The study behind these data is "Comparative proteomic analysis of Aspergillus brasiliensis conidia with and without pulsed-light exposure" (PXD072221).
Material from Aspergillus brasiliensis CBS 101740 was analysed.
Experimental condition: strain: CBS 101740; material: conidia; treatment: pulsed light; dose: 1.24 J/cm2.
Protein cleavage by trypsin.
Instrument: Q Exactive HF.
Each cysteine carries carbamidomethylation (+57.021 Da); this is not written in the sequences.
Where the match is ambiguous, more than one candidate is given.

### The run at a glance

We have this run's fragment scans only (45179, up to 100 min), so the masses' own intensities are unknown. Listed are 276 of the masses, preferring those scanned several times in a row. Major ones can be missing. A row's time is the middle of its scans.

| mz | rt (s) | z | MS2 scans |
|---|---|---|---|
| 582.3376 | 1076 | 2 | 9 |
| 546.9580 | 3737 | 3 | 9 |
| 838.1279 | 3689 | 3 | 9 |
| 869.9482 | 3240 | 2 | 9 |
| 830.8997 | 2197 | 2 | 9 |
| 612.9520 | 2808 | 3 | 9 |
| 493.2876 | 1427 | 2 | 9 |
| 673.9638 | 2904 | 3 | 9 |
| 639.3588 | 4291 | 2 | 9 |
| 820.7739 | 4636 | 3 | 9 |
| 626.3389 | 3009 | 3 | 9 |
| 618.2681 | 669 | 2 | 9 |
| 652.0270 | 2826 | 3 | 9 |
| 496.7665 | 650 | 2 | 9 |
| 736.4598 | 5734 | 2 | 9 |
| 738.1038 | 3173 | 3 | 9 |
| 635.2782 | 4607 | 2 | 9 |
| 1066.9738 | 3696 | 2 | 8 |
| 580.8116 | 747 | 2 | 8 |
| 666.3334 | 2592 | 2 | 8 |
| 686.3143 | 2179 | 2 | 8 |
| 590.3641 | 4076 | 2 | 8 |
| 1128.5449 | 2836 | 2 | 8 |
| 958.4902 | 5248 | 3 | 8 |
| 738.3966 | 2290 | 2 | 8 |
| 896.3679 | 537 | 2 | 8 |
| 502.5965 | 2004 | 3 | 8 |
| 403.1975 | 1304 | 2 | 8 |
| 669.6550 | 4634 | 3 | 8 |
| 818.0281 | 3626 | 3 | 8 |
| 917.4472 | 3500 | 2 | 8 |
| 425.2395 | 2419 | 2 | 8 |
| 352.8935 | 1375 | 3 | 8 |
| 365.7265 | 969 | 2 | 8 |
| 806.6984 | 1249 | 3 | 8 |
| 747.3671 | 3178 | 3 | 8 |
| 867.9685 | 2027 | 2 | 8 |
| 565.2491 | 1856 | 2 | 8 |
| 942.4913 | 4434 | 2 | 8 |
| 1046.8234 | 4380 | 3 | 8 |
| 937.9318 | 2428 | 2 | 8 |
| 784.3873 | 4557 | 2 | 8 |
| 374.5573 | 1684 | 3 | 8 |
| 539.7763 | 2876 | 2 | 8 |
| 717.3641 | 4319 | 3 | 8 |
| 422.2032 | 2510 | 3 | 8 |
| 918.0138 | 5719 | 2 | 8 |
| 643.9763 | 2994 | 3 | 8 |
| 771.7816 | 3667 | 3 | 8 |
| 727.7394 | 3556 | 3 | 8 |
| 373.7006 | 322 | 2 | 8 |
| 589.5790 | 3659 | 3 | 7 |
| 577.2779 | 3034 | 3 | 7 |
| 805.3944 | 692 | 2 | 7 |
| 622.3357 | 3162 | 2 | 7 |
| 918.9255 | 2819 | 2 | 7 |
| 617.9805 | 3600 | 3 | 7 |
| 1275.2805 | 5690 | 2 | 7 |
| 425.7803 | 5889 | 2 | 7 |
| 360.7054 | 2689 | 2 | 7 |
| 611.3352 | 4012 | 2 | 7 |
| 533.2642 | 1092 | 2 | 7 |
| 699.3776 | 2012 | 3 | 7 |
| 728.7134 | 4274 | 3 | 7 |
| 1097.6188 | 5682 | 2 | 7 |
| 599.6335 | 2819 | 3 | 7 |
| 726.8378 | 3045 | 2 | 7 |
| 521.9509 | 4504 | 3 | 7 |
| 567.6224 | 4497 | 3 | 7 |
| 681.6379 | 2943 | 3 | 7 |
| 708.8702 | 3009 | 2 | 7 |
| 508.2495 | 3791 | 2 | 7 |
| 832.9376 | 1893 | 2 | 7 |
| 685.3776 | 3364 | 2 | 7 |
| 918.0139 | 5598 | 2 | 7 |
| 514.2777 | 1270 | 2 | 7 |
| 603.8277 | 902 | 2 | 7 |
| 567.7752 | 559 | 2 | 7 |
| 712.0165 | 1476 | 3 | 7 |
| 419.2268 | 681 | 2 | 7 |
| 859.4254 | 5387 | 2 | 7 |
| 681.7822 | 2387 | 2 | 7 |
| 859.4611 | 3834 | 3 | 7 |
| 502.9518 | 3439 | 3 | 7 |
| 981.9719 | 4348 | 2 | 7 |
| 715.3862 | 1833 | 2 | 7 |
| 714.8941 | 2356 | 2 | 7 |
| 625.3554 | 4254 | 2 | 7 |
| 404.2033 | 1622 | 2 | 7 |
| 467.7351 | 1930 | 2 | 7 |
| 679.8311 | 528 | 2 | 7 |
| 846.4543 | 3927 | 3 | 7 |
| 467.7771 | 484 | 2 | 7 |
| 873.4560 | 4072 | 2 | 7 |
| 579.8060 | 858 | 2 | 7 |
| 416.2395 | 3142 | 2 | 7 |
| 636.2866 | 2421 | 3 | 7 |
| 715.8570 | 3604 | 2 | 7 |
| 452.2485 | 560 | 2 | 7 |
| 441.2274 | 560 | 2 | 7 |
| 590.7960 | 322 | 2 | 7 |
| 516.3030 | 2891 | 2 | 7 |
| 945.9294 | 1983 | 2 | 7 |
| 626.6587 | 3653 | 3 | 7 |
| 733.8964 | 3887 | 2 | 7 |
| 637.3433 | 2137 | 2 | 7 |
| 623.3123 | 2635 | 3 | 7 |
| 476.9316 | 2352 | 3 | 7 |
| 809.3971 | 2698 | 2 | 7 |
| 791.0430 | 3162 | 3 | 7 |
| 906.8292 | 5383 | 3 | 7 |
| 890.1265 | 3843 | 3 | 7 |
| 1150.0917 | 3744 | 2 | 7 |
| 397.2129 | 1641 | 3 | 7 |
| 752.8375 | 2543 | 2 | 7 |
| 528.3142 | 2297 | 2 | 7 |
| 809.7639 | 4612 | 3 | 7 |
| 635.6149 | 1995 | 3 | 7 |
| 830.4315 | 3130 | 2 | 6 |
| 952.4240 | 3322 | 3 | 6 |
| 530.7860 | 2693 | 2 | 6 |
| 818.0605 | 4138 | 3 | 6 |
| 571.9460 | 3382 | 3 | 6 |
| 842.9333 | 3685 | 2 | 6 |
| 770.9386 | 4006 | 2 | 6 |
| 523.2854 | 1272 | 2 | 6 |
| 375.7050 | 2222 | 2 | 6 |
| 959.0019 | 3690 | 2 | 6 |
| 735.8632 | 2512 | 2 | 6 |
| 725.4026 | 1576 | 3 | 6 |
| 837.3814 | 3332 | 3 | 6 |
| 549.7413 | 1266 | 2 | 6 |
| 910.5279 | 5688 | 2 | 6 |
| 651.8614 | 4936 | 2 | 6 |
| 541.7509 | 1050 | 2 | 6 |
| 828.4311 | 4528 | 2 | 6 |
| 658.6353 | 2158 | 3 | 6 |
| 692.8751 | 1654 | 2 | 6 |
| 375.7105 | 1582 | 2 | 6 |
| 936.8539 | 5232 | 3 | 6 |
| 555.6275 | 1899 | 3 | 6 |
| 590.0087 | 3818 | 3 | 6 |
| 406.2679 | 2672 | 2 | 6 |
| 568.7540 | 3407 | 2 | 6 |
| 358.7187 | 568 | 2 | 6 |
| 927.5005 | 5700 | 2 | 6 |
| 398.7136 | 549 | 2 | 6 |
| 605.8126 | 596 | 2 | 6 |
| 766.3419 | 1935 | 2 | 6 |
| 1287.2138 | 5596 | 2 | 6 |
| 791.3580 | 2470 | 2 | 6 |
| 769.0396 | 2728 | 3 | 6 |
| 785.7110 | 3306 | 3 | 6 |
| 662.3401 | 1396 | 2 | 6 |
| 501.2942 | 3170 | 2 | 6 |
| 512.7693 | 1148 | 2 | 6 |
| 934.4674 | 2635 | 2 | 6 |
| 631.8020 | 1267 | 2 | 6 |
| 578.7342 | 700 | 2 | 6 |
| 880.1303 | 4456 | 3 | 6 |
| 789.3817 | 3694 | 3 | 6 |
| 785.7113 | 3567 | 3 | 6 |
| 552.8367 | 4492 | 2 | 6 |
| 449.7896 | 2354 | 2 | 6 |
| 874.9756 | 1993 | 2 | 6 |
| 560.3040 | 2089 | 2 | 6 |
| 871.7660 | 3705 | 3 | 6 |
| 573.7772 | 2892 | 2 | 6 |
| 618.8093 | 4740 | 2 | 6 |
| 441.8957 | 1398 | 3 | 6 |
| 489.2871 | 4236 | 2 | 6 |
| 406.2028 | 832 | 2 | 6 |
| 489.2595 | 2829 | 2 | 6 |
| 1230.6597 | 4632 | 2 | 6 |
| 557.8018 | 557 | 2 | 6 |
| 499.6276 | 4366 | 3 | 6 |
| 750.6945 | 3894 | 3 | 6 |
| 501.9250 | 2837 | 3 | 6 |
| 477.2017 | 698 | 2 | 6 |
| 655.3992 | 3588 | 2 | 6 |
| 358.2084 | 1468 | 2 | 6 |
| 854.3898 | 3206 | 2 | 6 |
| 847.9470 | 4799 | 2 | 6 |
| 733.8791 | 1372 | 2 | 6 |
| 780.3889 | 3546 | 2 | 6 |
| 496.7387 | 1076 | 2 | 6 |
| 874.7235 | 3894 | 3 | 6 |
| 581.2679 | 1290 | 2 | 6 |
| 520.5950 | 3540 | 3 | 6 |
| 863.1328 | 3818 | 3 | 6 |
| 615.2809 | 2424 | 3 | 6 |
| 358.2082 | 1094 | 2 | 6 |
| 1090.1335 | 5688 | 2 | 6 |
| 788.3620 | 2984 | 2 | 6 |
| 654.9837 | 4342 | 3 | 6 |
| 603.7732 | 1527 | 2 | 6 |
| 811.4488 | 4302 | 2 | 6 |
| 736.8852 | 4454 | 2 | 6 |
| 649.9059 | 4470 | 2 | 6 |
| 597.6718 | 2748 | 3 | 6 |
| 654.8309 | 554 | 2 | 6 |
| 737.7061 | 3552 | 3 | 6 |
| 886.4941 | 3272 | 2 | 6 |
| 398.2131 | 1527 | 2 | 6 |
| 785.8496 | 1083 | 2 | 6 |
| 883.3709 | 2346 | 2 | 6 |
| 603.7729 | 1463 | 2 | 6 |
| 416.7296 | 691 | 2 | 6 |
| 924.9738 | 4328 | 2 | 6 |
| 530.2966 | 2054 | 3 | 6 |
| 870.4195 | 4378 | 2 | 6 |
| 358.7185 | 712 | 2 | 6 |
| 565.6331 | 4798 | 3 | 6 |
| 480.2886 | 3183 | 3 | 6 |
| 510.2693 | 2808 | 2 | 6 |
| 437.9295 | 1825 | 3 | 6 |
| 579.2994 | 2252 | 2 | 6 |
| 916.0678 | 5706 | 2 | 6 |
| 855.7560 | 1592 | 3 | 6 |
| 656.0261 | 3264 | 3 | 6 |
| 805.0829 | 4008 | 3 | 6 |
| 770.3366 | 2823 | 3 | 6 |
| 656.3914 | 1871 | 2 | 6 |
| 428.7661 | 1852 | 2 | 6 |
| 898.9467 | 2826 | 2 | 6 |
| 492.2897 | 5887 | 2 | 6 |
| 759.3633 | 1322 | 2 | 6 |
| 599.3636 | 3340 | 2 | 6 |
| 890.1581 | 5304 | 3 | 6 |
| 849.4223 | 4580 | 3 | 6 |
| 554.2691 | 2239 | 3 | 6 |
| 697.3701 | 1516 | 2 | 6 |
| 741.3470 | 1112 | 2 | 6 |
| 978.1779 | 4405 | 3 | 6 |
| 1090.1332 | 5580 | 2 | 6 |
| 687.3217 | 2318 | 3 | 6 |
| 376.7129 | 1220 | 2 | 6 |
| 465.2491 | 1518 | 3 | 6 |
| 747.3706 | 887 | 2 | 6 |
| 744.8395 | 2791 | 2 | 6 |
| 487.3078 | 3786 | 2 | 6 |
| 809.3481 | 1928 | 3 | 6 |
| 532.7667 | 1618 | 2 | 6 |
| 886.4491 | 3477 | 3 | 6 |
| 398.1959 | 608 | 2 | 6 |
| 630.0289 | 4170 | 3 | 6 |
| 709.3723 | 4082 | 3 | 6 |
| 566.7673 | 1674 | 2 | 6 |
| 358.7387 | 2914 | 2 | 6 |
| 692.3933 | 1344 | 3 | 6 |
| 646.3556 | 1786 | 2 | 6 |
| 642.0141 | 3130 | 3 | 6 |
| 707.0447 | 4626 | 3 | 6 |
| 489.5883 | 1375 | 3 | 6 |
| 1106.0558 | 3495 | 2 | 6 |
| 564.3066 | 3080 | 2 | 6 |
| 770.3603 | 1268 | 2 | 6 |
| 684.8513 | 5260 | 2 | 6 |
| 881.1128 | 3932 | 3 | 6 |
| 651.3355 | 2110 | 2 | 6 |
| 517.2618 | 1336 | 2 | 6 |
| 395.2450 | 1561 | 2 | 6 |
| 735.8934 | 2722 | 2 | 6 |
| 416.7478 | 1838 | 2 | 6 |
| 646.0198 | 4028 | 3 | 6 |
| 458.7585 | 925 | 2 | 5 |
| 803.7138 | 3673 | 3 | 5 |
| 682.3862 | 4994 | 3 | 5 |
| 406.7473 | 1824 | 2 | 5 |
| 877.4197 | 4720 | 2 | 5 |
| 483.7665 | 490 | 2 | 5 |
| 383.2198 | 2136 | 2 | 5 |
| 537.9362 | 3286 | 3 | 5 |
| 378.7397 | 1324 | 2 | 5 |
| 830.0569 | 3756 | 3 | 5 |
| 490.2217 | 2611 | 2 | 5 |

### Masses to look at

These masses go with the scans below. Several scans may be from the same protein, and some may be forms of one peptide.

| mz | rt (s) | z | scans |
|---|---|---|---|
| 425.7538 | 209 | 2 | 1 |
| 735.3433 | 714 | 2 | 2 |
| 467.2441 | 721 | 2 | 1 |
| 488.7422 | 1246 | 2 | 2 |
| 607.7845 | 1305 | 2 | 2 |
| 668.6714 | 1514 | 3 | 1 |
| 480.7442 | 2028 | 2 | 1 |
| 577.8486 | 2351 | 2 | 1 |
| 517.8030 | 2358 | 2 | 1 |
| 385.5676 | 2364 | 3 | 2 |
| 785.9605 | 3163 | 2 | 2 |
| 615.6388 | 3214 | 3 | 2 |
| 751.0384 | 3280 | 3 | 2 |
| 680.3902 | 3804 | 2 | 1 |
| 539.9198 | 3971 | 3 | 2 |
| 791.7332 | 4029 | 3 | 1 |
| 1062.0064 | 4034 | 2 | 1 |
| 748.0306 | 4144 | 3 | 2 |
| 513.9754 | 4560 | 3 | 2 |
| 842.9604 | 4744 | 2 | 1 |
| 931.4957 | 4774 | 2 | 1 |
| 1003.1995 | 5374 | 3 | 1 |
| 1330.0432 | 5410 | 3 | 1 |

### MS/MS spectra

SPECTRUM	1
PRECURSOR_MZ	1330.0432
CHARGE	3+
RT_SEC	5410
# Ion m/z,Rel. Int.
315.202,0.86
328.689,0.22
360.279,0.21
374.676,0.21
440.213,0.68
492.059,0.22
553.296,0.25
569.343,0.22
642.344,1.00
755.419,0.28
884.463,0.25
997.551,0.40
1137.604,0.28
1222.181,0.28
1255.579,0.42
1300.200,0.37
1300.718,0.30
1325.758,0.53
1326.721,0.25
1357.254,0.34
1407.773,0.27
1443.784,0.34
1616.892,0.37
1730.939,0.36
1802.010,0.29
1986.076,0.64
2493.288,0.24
Possible sequences: {"IPDNLSFQDAATLGVGISTVGQALYQSLKLELPTEPAK as its M+3 isotope": "tentative", "IPDNLSFQDAATLGVGISTVGQ[+0.9840]ALYQSLKLELPTEPAK as its M+2 isotope": "doubtful", "IPDNLSFQDAATLGVGISTVGQALYQ[+0.9840]SLKLELPTEPAK as its M+2 isotope": "doubtful"}
Protein: Enoyl reductase (ER) domain-containing protein (ASPBRDRAFT_45465, A0A1L9UES5)
Ions assigned, taking the likeliest candidate: 642.344 is y6, 315.202 is y3, 440.213 is b4, 1986.076 is y18, 1325.758 is y12, 1255.579 is b12-18, 997.551 is y9, 1616.892 is y14, 1300.200 is y25^2, 755.419 is y7, 1222.181 is y23^2, 884.463 is y8, 553.296 is b5

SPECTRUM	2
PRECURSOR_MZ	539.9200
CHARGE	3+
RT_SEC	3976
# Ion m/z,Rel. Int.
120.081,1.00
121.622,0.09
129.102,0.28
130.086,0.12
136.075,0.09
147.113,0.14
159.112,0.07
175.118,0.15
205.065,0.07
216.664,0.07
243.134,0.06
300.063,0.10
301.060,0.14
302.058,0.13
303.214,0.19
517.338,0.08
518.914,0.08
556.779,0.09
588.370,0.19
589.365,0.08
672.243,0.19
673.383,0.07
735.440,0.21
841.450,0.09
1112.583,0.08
Possible sequences: {"M[+15.9949]GDSVDDFFAKLEK": "fairly confident"}
Protein: Alpha-mannosidase (ASPBRDRAFT_115517, A0A1L9UVH3)
Ions assigned: 120.081 is F immonium, 129.102 is y1-18, 735.440 is y6, 672.243 is b7-64, 588.370 is y5, 147.113 is y1, 130.086 is y1-17, 556.779 is y9^2, 1112.583 is y9, 517.338 is y4, 205.065 is b2, 243.134 is internal LE

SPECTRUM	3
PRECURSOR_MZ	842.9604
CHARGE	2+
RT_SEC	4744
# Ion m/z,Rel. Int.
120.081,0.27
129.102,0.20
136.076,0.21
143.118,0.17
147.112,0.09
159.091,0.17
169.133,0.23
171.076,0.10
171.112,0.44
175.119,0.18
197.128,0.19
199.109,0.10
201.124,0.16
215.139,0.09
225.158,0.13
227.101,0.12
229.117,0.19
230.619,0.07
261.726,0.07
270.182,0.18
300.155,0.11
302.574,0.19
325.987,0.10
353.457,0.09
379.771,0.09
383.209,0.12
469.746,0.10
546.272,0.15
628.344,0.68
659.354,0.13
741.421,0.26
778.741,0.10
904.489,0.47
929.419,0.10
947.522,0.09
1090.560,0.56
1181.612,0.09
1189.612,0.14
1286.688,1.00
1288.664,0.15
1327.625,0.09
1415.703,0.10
Possible sequences: {"VAVEPVWYLPGVAER": "confident"}
Protein: Aldolase (ASPBRDRAFT_134899, A0A1L9U838)
Ions assigned: 1286.688 is y11, 628.344 is y6, 1090.560 is y9, 904.489 is y8, 171.112 is b2, 741.421 is y7, 169.133 is internal PV-28, 136.076 is Y immonium, 197.128 is internal PV, 229.117 is internal VE, 175.119 is y1, 270.182 is b3, 159.091 is W immonium, 143.118 is a2, 201.124 is internal VE-28, 546.272 is internal PVWY, 659.354 is internal PVWYL, 383.209 is internal PVW, 227.101 is internal EP, 300.155 is internal AVE, 199.109 is internal EP-28, 1415.703 is y12

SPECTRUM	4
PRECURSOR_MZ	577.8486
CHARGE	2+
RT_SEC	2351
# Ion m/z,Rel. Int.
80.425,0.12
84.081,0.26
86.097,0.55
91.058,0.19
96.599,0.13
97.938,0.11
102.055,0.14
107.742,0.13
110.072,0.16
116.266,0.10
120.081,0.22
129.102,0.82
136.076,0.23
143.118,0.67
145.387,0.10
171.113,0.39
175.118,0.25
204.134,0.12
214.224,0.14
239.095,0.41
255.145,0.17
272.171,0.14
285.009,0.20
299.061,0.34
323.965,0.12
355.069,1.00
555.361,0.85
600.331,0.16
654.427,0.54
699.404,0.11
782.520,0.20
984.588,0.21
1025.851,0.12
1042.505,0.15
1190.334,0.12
Possible sequences: {"GLSDKVGLLPR": "confident"}
Protein: Alpha-mannosidase (ASPBRDRAFT_115517, A0A1L9UVH3)
Ions assigned: 555.361 is y5, 143.118 is a2, 86.097 is L/I immonium, 654.427 is y6, 171.113 is b2, 84.081 is K-17 immonium, 175.118 is y1, 984.588 is y9, 782.520 is y7, 255.145 is y2-17, 600.331 is b6, 272.171 is y2

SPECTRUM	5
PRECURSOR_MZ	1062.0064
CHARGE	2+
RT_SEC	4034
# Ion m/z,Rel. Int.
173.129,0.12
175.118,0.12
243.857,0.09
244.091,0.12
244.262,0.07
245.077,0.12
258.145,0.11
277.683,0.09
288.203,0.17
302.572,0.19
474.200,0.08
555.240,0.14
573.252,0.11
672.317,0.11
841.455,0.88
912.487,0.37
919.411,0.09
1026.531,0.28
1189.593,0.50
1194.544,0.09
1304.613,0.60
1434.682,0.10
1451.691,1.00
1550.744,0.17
Possible sequences: {"SLGADEVFDYNAPNAAAEIR": "confident"}
Protein: Enoyl reductase (ER) domain-containing protein (ASPBRDRAFT_45465, A0A1L9UES5)
Ions assigned: 1451.691 is y13, 841.455 is y8, 1304.613 is y12, 1189.593 is y11, 912.487 is y9, 1026.531 is y10, 288.203 is y2, 1550.744 is y14, 555.240 is b6-18, 173.129 is a2, 245.077 is internal DE, 244.091 is internal GAD, 175.118 is y1, 258.145 is b3, 573.252 is b6, 672.317 is b7

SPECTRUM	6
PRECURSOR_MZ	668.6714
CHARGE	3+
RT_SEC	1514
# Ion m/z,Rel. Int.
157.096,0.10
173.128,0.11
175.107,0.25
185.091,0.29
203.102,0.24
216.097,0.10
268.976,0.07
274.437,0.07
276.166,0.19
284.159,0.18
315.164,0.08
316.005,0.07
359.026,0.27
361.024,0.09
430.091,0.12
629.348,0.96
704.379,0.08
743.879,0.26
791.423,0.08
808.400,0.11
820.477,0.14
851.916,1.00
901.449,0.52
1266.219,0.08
Possible sequences: {"TTVSENDPNRVSVVTETR": "fairly confident"}
Protein: Alpha-mannosidase (ASPBRDRAFT_115517, A0A1L9UVH3)
Ions assigned: 851.916 is y15^2, 629.348 is y11^2, 901.449 is y16^2, 185.091 is b2-18, 743.879 is y13^2, 175.107 is a2, 203.102 is b2, 276.166 is y2, 284.159 is b3-18, 808.400 is y14^2, 791.423 is y7

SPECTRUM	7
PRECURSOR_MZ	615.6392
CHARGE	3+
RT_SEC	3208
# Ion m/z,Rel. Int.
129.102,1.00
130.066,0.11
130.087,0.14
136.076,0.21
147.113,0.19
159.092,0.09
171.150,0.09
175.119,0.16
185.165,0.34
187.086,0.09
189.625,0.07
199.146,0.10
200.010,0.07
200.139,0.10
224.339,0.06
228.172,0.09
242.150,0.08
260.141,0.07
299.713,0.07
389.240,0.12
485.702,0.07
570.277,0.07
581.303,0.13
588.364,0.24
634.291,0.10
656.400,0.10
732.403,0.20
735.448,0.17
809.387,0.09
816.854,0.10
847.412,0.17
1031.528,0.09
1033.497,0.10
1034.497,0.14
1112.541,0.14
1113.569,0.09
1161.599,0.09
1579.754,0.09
Relative to scan 2, the neutral mass is about 227.16 Da heavier. Recurring here: that scan's y1, y5 and y6.
Possible sequences: {"VKM[+15.9949]GDSVDDFFAKLEK": "fairly confident"}
Protein: Alpha-mannosidase (ASPBRDRAFT_115517, A0A1L9UVH3)
Ions assigned: 129.102 is y1-18, 588.364 is y5, 147.113 is y1, 735.448 is y6, 130.087 is y1-17, 1112.541 is y9, 389.240 is y3, 130.066 is y2-17^2, 634.291 is b6, 809.387 is y14^2, 228.172 is b2

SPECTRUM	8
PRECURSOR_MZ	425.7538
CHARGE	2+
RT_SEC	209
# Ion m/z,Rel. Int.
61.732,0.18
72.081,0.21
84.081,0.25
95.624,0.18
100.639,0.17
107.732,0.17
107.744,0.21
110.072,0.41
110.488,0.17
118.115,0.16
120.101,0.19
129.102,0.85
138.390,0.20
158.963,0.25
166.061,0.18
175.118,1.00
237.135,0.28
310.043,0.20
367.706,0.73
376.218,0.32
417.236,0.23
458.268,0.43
Possible sequences: {"VHRPSVR": "leaning"}
Protein: Enoyl reductase (ER) domain-containing protein (ASPBRDRAFT_45465, A0A1L9UES5), if the peptide is right
Ions assigned: 175.118 is y1, 367.706 is y6-17^2, 458.268 is y4, 110.072 is H immonium, 376.218 is y6^2, 237.135 is b2, 417.236 is p-17^2, 72.081 is V immonium

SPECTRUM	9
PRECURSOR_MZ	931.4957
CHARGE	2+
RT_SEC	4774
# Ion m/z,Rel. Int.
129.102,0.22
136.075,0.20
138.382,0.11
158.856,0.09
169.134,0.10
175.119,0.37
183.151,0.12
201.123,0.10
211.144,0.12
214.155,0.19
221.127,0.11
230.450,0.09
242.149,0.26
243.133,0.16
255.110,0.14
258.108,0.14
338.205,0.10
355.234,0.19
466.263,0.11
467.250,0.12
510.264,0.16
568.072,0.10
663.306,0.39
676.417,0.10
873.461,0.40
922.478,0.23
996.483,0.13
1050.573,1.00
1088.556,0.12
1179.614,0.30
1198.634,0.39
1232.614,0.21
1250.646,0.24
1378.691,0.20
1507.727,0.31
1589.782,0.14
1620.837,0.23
Possible sequences: {"QLLEQAEPYNFILGAR": "confident"}
Protein: Uncharacterized protein (ASPBRDRAFT_32780, A0A1L9UBI7)
Ions assigned: 1050.573 is y9, 175.119 is y1, 1179.614 is y10, 242.149 is b2, 1250.646 is y11, 1620.837 is y14, 136.075 is Y immonium, 355.234 is b3, 214.155 is a2, 243.133 is internal LE, 258.108 is internal EQ, 467.250 is b4-17, 466.263 is b4-18, 338.205 is b3-17, 676.417 is y6

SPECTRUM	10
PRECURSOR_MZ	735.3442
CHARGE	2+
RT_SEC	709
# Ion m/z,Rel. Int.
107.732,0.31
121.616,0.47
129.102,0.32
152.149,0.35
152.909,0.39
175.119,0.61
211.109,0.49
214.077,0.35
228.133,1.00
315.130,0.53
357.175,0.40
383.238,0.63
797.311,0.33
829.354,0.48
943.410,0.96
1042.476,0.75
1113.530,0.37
Possible sequences: {"LNEAVNSDEDHVK": "confident"}
Protein: Alpha-mannosidase (ASPBRDRAFT_115517, A0A1L9UVH3)
Ions assigned: 228.133 is b2, 943.410 is y8, 1042.476 is y9, 383.238 is y3, 315.130 is internal NEA, 211.109 is b2-17, 357.175 is b3, 129.102 is y1-18

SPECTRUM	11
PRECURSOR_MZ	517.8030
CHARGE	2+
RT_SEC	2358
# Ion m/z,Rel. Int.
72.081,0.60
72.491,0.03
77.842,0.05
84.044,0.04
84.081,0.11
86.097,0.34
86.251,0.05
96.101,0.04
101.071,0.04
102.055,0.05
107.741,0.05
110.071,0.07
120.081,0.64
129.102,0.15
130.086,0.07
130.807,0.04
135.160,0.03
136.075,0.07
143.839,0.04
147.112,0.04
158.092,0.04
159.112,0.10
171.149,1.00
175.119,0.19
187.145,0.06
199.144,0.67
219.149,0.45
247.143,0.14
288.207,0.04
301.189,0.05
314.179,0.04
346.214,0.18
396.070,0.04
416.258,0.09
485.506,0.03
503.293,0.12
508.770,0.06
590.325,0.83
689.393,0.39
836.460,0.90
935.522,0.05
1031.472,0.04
Possible sequences: {"VVFVSSGAIR": "confident"}
Protein: Uncharacterized protein (ASPBRDRAFT_32780, A0A1L9UBI7)
Ions assigned: 171.149 is a2, 836.460 is y8, 590.325 is y6, 199.144 is b2, 120.081 is F immonium, 72.081 is V immonium, 219.149 is internal VF-28, 689.393 is y7, 86.097 is L/I immonium, 175.119 is y1, 346.214 is b3, 247.143 is internal VF, 503.293 is y5, 416.258 is y4, 935.522 is y9, 158.092 is y1-17, 288.207 is y2

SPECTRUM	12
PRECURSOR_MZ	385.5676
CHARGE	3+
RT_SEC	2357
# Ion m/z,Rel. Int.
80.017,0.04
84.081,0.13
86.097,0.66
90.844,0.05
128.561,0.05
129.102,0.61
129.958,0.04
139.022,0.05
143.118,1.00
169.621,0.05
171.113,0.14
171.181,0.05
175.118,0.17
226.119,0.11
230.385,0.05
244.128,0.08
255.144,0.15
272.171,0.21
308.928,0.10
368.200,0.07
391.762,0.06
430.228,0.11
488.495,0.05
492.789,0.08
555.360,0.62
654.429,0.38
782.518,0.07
The same neutral mass as scan 4, at another charge and at about the same time. Shared peaks include that scan's b2, y1, y2, y5, y6 and y7.
Possible sequences: {"GLSDKVGLLPR": "confident"}
Protein: Alpha-mannosidase (ASPBRDRAFT_115517, A0A1L9UVH3)
Ions assigned: 143.118 is a2, 86.097 is L/I immonium, 555.360 is y5, 654.429 is y6, 272.171 is y2, 175.118 is y1, 255.144 is y2-17, 171.113 is b2, 84.081 is K-17 immonium, 430.228 is internal SDKV, 492.789 is y9^2, 244.128 is internal DK, 782.518 is y7, 391.762 is y7^2

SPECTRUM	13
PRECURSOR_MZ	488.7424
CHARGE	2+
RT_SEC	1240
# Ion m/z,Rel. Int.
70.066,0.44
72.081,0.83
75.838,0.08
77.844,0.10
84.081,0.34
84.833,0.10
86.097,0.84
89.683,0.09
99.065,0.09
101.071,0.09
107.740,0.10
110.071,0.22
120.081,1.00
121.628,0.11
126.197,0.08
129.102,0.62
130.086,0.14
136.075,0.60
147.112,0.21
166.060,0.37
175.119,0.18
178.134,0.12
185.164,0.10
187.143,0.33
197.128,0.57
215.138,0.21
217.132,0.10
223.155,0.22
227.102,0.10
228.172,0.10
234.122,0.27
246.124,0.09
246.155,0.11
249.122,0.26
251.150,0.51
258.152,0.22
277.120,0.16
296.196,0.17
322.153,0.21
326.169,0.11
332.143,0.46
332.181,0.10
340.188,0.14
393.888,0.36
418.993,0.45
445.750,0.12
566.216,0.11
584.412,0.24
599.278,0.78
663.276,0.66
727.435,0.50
Possible sequences: {"LTVPEDM[+15.9949]R": "confident"}
Protein: Alpha-mannosidase (ASPBRDRAFT_115517, A0A1L9UVH3)
Ions assigned: 86.097 is L/I immonium, 72.081 is V immonium, 599.278 is y5-64, 663.276 is y5, 197.128 is b2-18, 332.143 is y5^2, 70.066 is P immonium, 187.143 is a2, 215.138 is b2, 322.153 is y2, 175.119 is y1, 296.196 is b3-18, 566.216 is y4, 326.169 is internal VPE

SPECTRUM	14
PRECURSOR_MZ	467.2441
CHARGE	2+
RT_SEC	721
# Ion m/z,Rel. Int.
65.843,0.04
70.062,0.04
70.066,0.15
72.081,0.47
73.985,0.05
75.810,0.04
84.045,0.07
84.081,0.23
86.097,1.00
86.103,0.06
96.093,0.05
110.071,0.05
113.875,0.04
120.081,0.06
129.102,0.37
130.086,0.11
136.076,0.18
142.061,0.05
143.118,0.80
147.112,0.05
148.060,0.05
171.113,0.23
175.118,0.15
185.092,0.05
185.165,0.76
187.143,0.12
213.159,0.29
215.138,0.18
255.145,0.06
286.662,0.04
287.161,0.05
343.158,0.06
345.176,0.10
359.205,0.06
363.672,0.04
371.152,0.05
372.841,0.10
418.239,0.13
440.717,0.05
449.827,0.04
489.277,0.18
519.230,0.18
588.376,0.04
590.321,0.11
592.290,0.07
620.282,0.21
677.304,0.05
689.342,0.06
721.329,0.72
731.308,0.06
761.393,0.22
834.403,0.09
Possible sequences: {"VLTTCSPR": "confident"}
Protein: Enoyl reductase (ER) domain-containing protein (ASPBRDRAFT_45465, A0A1L9UES5)
Ions assigned: 86.097 is L/I immonium, 185.165 is a2, 721.329 is y6, 72.081 is V immonium, 213.159 is b2, 620.282 is y5, 215.138 is internal LT, 519.230 is y4, 175.118 is y1, 70.066 is P immonium, 187.143 is internal LT-28, 834.403 is y7, 255.145 is y2-17, 359.205 is y3, 185.092 is internal SP
Likely also present: GLGNTASGVR/2 at m/z 466.25, with 171.113 is b2, 418.239 is y4, 489.277 is y5, 590.321 is y6, 761.393 is y8

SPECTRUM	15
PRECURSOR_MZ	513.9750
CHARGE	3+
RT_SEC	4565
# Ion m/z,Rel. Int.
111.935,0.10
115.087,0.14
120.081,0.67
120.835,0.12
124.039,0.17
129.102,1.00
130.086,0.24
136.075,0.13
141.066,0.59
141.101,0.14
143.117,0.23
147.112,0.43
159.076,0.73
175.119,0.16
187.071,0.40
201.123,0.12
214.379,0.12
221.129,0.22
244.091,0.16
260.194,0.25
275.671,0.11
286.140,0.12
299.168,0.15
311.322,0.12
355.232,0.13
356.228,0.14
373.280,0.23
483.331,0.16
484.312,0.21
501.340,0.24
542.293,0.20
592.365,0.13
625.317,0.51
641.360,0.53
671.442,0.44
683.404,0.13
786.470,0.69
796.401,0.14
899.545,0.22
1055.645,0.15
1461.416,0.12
Possible sequences: {"GEGLKGVLDGLQLLK": "confident"}
Protein: Enoyl reductase (ER) domain-containing protein (ASPBRDRAFT_45465, A0A1L9UES5)
Ions assigned: 129.102 is y1-18, 159.076 is a2, 786.470 is y7, 641.360 is b7, 671.442 is y6, 147.112 is y1, 187.071 is b2, 260.194 is y2, 501.340 is y4, 130.086 is y1-17, 373.280 is y3, 899.545 is y8, 484.312 is y4-17, 542.293 is b6, 483.331 is y4-18, 244.091 is b3, 1055.645 is y10, 299.168 is internal GLQ, 356.228 is internal GLKG, 355.232 is internal LQL, 592.365 is y11^2, 286.140 is internal LDG

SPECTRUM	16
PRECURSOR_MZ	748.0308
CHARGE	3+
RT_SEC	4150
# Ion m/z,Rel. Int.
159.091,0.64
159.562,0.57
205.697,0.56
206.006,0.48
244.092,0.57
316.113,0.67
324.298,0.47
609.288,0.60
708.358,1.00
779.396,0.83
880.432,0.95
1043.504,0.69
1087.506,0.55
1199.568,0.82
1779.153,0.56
Possible sequences: {"ENVNDRWTLAYTAVGEEFK": "fairly confident"}
Protein: Enoyl reductase (ER) domain-containing protein (ASPBRDRAFT_45465, A0A1L9UES5)
Ions assigned: 708.358 is y6, 880.432 is y8, 779.396 is y7, 1199.568 is b10, 1043.504 is y9, 316.113 is internal GEE, 159.091 is W immonium, 609.288 is y5, 244.092 is b2

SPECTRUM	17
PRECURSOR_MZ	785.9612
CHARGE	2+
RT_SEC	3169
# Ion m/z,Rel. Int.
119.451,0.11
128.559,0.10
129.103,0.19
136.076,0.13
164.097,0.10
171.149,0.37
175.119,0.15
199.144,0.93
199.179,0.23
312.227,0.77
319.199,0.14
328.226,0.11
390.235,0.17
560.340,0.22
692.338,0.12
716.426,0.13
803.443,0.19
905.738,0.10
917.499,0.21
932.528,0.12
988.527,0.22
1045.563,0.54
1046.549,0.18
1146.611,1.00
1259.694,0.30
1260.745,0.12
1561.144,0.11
Possible sequences: {"VVLITGANSGVGLATAK": "confident"}
Protein: Uncharacterized protein (ASPBRDRAFT_36648, A0A1L9V0E6)
Ions assigned: 1146.611 is y13, 199.144 is b2, 312.227 is b3, 1045.563 is y12, 171.149 is a2, 1259.694 is y14, 560.340 is y6, 988.527 is y11, 917.499 is y10, 129.103 is y1-18, 390.235 is y4, 319.199 is y3, 716.426 is y8

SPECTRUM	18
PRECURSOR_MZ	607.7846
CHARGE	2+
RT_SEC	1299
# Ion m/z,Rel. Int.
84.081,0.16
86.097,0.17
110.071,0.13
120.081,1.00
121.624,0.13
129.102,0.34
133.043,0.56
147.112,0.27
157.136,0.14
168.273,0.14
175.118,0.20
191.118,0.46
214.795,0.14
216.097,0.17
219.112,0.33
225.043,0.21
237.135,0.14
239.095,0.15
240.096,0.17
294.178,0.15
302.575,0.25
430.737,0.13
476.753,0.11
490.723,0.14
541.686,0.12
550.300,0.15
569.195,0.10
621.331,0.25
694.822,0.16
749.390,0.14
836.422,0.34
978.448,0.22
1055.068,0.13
Possible sequences: {"FACSQAQQFK": "confident"}
Protein: Alpha-mannosidase (ASPBRDRAFT_115517, A0A1L9UVH3)
Ions assigned: 120.081 is F immonium, 133.043 is C(cam) immonium, 191.118 is a2, 836.422 is y7, 129.102 is y1-18, 219.112 is b2, 147.112 is y1, 621.331 is y5, 978.448 is y8-18, 216.097 is internal SQ, 84.081 is K-17 immonium, 550.300 is y4, 294.178 is y2, 749.390 is y6

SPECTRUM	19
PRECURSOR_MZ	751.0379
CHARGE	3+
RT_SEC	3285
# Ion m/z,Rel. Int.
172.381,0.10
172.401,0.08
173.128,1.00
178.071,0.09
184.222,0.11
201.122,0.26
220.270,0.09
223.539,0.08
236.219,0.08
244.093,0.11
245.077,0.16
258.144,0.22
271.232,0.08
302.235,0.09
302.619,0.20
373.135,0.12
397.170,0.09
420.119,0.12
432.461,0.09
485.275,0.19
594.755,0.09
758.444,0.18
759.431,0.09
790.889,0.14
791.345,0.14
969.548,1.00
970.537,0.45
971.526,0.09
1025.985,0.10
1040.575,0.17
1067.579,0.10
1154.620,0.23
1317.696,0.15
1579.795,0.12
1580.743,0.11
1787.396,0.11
Relative to scan 5, this peptide measures about 128.09 Da heavier. Shared peaks include scan 5's b3. Moved by the same mass: scan 5's y8 to 969.548 (y9 here), y9 to 1040.575 (y10 here), y10 to 1154.620 (y11 here), y11 to 1317.696 (y12 here), y13 to 1579.795 (y14 here).
Possible sequences: {"SLGADEVFDYNAPNAAAEIRK": "fairly confident"}
Protein: Enoyl reductase (ER) domain-containing protein (ASPBRDRAFT_45465, A0A1L9UES5)
Ions assigned: 173.128 is a2, 969.548 is y9, 201.122 is b2, 1154.620 is y11, 258.144 is b3, 485.275 is y9^2, 758.444 is y7, 1040.575 is y10, 245.077 is internal DE, 1317.696 is y12, 373.135 is internal GADE, 1579.795 is y14, 244.093 is internal GAD, 1025.985 is y19^2

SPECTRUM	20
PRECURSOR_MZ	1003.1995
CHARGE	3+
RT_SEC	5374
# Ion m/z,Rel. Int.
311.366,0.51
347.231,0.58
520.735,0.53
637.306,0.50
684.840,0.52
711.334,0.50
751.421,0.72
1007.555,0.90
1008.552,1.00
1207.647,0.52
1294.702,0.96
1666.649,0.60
Possible sequences: {"IPDNLSFQDAATLGVGISTVGQALYQSLK as its M+1 isotope": "tentative"}
Protein: Enoyl reductase (ER) domain-containing protein (ASPBRDRAFT_45465, A0A1L9UES5), if the peptide is right
Ions assigned: 1008.552 is y9 iso1, 1294.702 is y12, 1007.555 is y9, 751.421 is y6, 347.231 is y3, 1207.647 is y11

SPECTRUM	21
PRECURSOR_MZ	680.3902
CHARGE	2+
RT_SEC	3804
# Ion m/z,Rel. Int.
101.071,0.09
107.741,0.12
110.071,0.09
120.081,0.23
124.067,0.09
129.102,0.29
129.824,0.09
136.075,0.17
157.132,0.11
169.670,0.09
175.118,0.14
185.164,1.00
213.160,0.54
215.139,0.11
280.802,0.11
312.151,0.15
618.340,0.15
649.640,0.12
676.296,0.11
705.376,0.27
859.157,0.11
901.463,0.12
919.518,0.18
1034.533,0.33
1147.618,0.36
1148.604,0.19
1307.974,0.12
Possible sequences: {"LVLDTISLEASAK": "fairly confident"}
Protein: Enoyl reductase (ER) domain-containing protein (ASPBRDRAFT_45465, A0A1L9UES5)
Ions assigned: 185.164 is a2, 213.160 is b2, 1147.618 is y11, 1034.533 is y10, 129.102 is y1-18, 705.376 is y7, 919.518 is y9, 618.340 is y6, 215.139 is internal TI

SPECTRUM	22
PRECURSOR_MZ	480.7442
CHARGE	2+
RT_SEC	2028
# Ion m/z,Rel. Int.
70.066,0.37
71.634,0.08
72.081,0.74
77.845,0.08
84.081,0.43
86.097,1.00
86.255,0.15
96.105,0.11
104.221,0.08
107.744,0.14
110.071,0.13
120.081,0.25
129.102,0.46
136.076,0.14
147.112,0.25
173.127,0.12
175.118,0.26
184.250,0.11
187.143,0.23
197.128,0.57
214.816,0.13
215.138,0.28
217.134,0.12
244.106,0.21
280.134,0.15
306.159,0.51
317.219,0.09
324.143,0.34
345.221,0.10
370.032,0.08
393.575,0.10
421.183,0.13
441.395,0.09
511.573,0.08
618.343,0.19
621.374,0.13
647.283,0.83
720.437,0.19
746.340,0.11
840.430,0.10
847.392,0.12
Against scan 13, the neutral mass is about 16.00 Da lighter. Recurring here: that scan's b2 and y1. Moved by the same mass, divided by the ion's charge: scan 13's y2 to 306.159, y5 to 647.283, y5^2 to 324.143.
Possible sequences: {"LTVPEDMR": "confident"}
Protein: Alpha-mannosidase (ASPBRDRAFT_115517, A0A1L9UVH3)
Ions assigned: 86.097 is L/I immonium, 647.283 is y5, 72.081 is V immonium, 197.128 is b2-18, 306.159 is y2, 70.066 is P immonium, 324.143 is y5^2, 215.138 is b2, 175.118 is y1, 187.143 is a2, 421.183 is y3, 847.392 is y7, 746.340 is y6

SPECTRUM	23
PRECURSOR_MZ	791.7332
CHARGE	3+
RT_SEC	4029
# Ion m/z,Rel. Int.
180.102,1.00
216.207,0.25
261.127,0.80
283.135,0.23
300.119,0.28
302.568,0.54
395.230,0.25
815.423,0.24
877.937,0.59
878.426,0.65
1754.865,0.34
Possible sequences: {"IM[+15.9949]VSGLPSDVNEANIKEYFTK as its M+2 isotope": "tentative"}
Protein: RRM domain-containing protein (ASPBRDRAFT_202254, A0A1L9UZX0), if the peptide is right
Ions assigned: 261.127 is b2, 877.937 is y15^2, 1754.865 is y15, 300.119 is internal PSD, 395.230 is y3

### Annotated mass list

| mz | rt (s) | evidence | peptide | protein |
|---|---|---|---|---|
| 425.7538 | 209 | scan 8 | VHRPSVR (uncertain) | Enoyl reductase (ER) domain-containing protein (A0A1L9UES5), if the peptide is right |
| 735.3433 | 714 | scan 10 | LNEAVNSDEDHVK | Alpha-mannosidase (A0A1L9UVH3) |
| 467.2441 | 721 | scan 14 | VLTTCSPR | Enoyl reductase (ER) domain-containing protein (A0A1L9UES5) |
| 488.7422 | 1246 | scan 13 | LTVPEDM[+15.9949]R | Alpha-mannosidase (A0A1L9UVH3) |
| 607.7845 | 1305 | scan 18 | FACSQAQQFK | Alpha-mannosidase (A0A1L9UVH3) |
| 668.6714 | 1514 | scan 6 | TTVSENDPNRVSVVTETR | Alpha-mannosidase (A0A1L9UVH3) |
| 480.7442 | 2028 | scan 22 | LTVPEDMR | Alpha-mannosidase (A0A1L9UVH3) |
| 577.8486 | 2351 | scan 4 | GLSDKVGLLPR | Alpha-mannosidase (A0A1L9UVH3) |
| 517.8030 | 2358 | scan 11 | VVFVSSGAIR | Uncharacterized protein (A0A1L9UBI7) |
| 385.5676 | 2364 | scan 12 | GLSDKVGLLPR | Alpha-mannosidase (A0A1L9UVH3) |
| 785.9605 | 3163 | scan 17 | VVLITGANSGVGLATAK | Uncharacterized protein (A0A1L9V0E6) |
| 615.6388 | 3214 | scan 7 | VKM[+15.9949]GDSVDDFFAKLEK | Alpha-mannosidase (A0A1L9UVH3) |
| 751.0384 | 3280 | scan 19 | SLGADEVFDYNAPNAAAEIRK | Enoyl reductase (ER) domain-containing protein (A0A1L9UES5) |
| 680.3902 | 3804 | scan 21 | LVLDTISLEASAK | Enoyl reductase (ER) domain-containing protein (A0A1L9UES5) |
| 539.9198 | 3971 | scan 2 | M[+15.9949]GDSVDDFFAKLEK | Alpha-mannosidase (A0A1L9UVH3) |
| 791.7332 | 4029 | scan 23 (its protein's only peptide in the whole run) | IM[+15.9949]VSGLPSDVNEANIKEYFTK as its M+2 isotope (uncertain) | RRM domain-containing protein (A0A1L9UZX0), if the peptide is right (rests on one peptide) |
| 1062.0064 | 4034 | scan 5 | SLGADEVFDYNAPNAAAEIR | Enoyl reductase (ER) domain-containing protein (A0A1L9UES5) |
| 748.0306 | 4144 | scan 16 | ENVNDRWTLAYTAVGEEFK | Enoyl reductase (ER) domain-containing protein (A0A1L9UES5) |
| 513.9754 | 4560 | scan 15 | GEGLKGVLDGLQLLK | Enoyl reductase (ER) domain-containing protein (A0A1L9UES5) |
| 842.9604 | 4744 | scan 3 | VAVEPVWYLPGVAER | Aldolase (A0A1L9U838) |
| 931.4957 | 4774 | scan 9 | QLLEQAEPYNFILGAR | Uncharacterized protein (A0A1L9UBI7) |
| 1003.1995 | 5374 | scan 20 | IPDNLSFQDAATLGVGISTVGQALYQSLK as its M+1 isotope (uncertain) | Enoyl reductase (ER) domain-containing protein (A0A1L9UES5), if the peptide is right |
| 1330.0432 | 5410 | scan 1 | IPDNLSFQDAATLGVGISTVGQALYQSLKLELPTEPAK as its M+3 isotope (uncertain) | Enoyl reductase (ER) domain-containing protein (A0A1L9UES5) |

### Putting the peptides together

- Scans 1, 5, 14, 15, 16, 19 and 21: 7 peptides of Enoyl reductase (ER) domain-containing protein (ASPBRDRAFT_45465, A0A1L9UES5). These scans cover residues 113-150, 181-188, 195-215, 223-235, 259-277 and 318-332 of its 349 residues. Scans 8 and 20 may belong here too.
- Scans 2, 4, 6, 7, 10, 12, 13, 18 and 22: 7 peptides of Alpha-mannosidase (ASPBRDRAFT_115517, A0A1L9UVH3). These scans cover residues 51-63, 107-114, 326-335, 512-538 and 796-813 of its 1089 residues.
- Scans 9 and 11: 2 peptides of Uncharacterized protein (ASPBRDRAFT_32780, A0A1L9UBI7). These scans cover residues 21-36 and 138-147 of its 288 residues.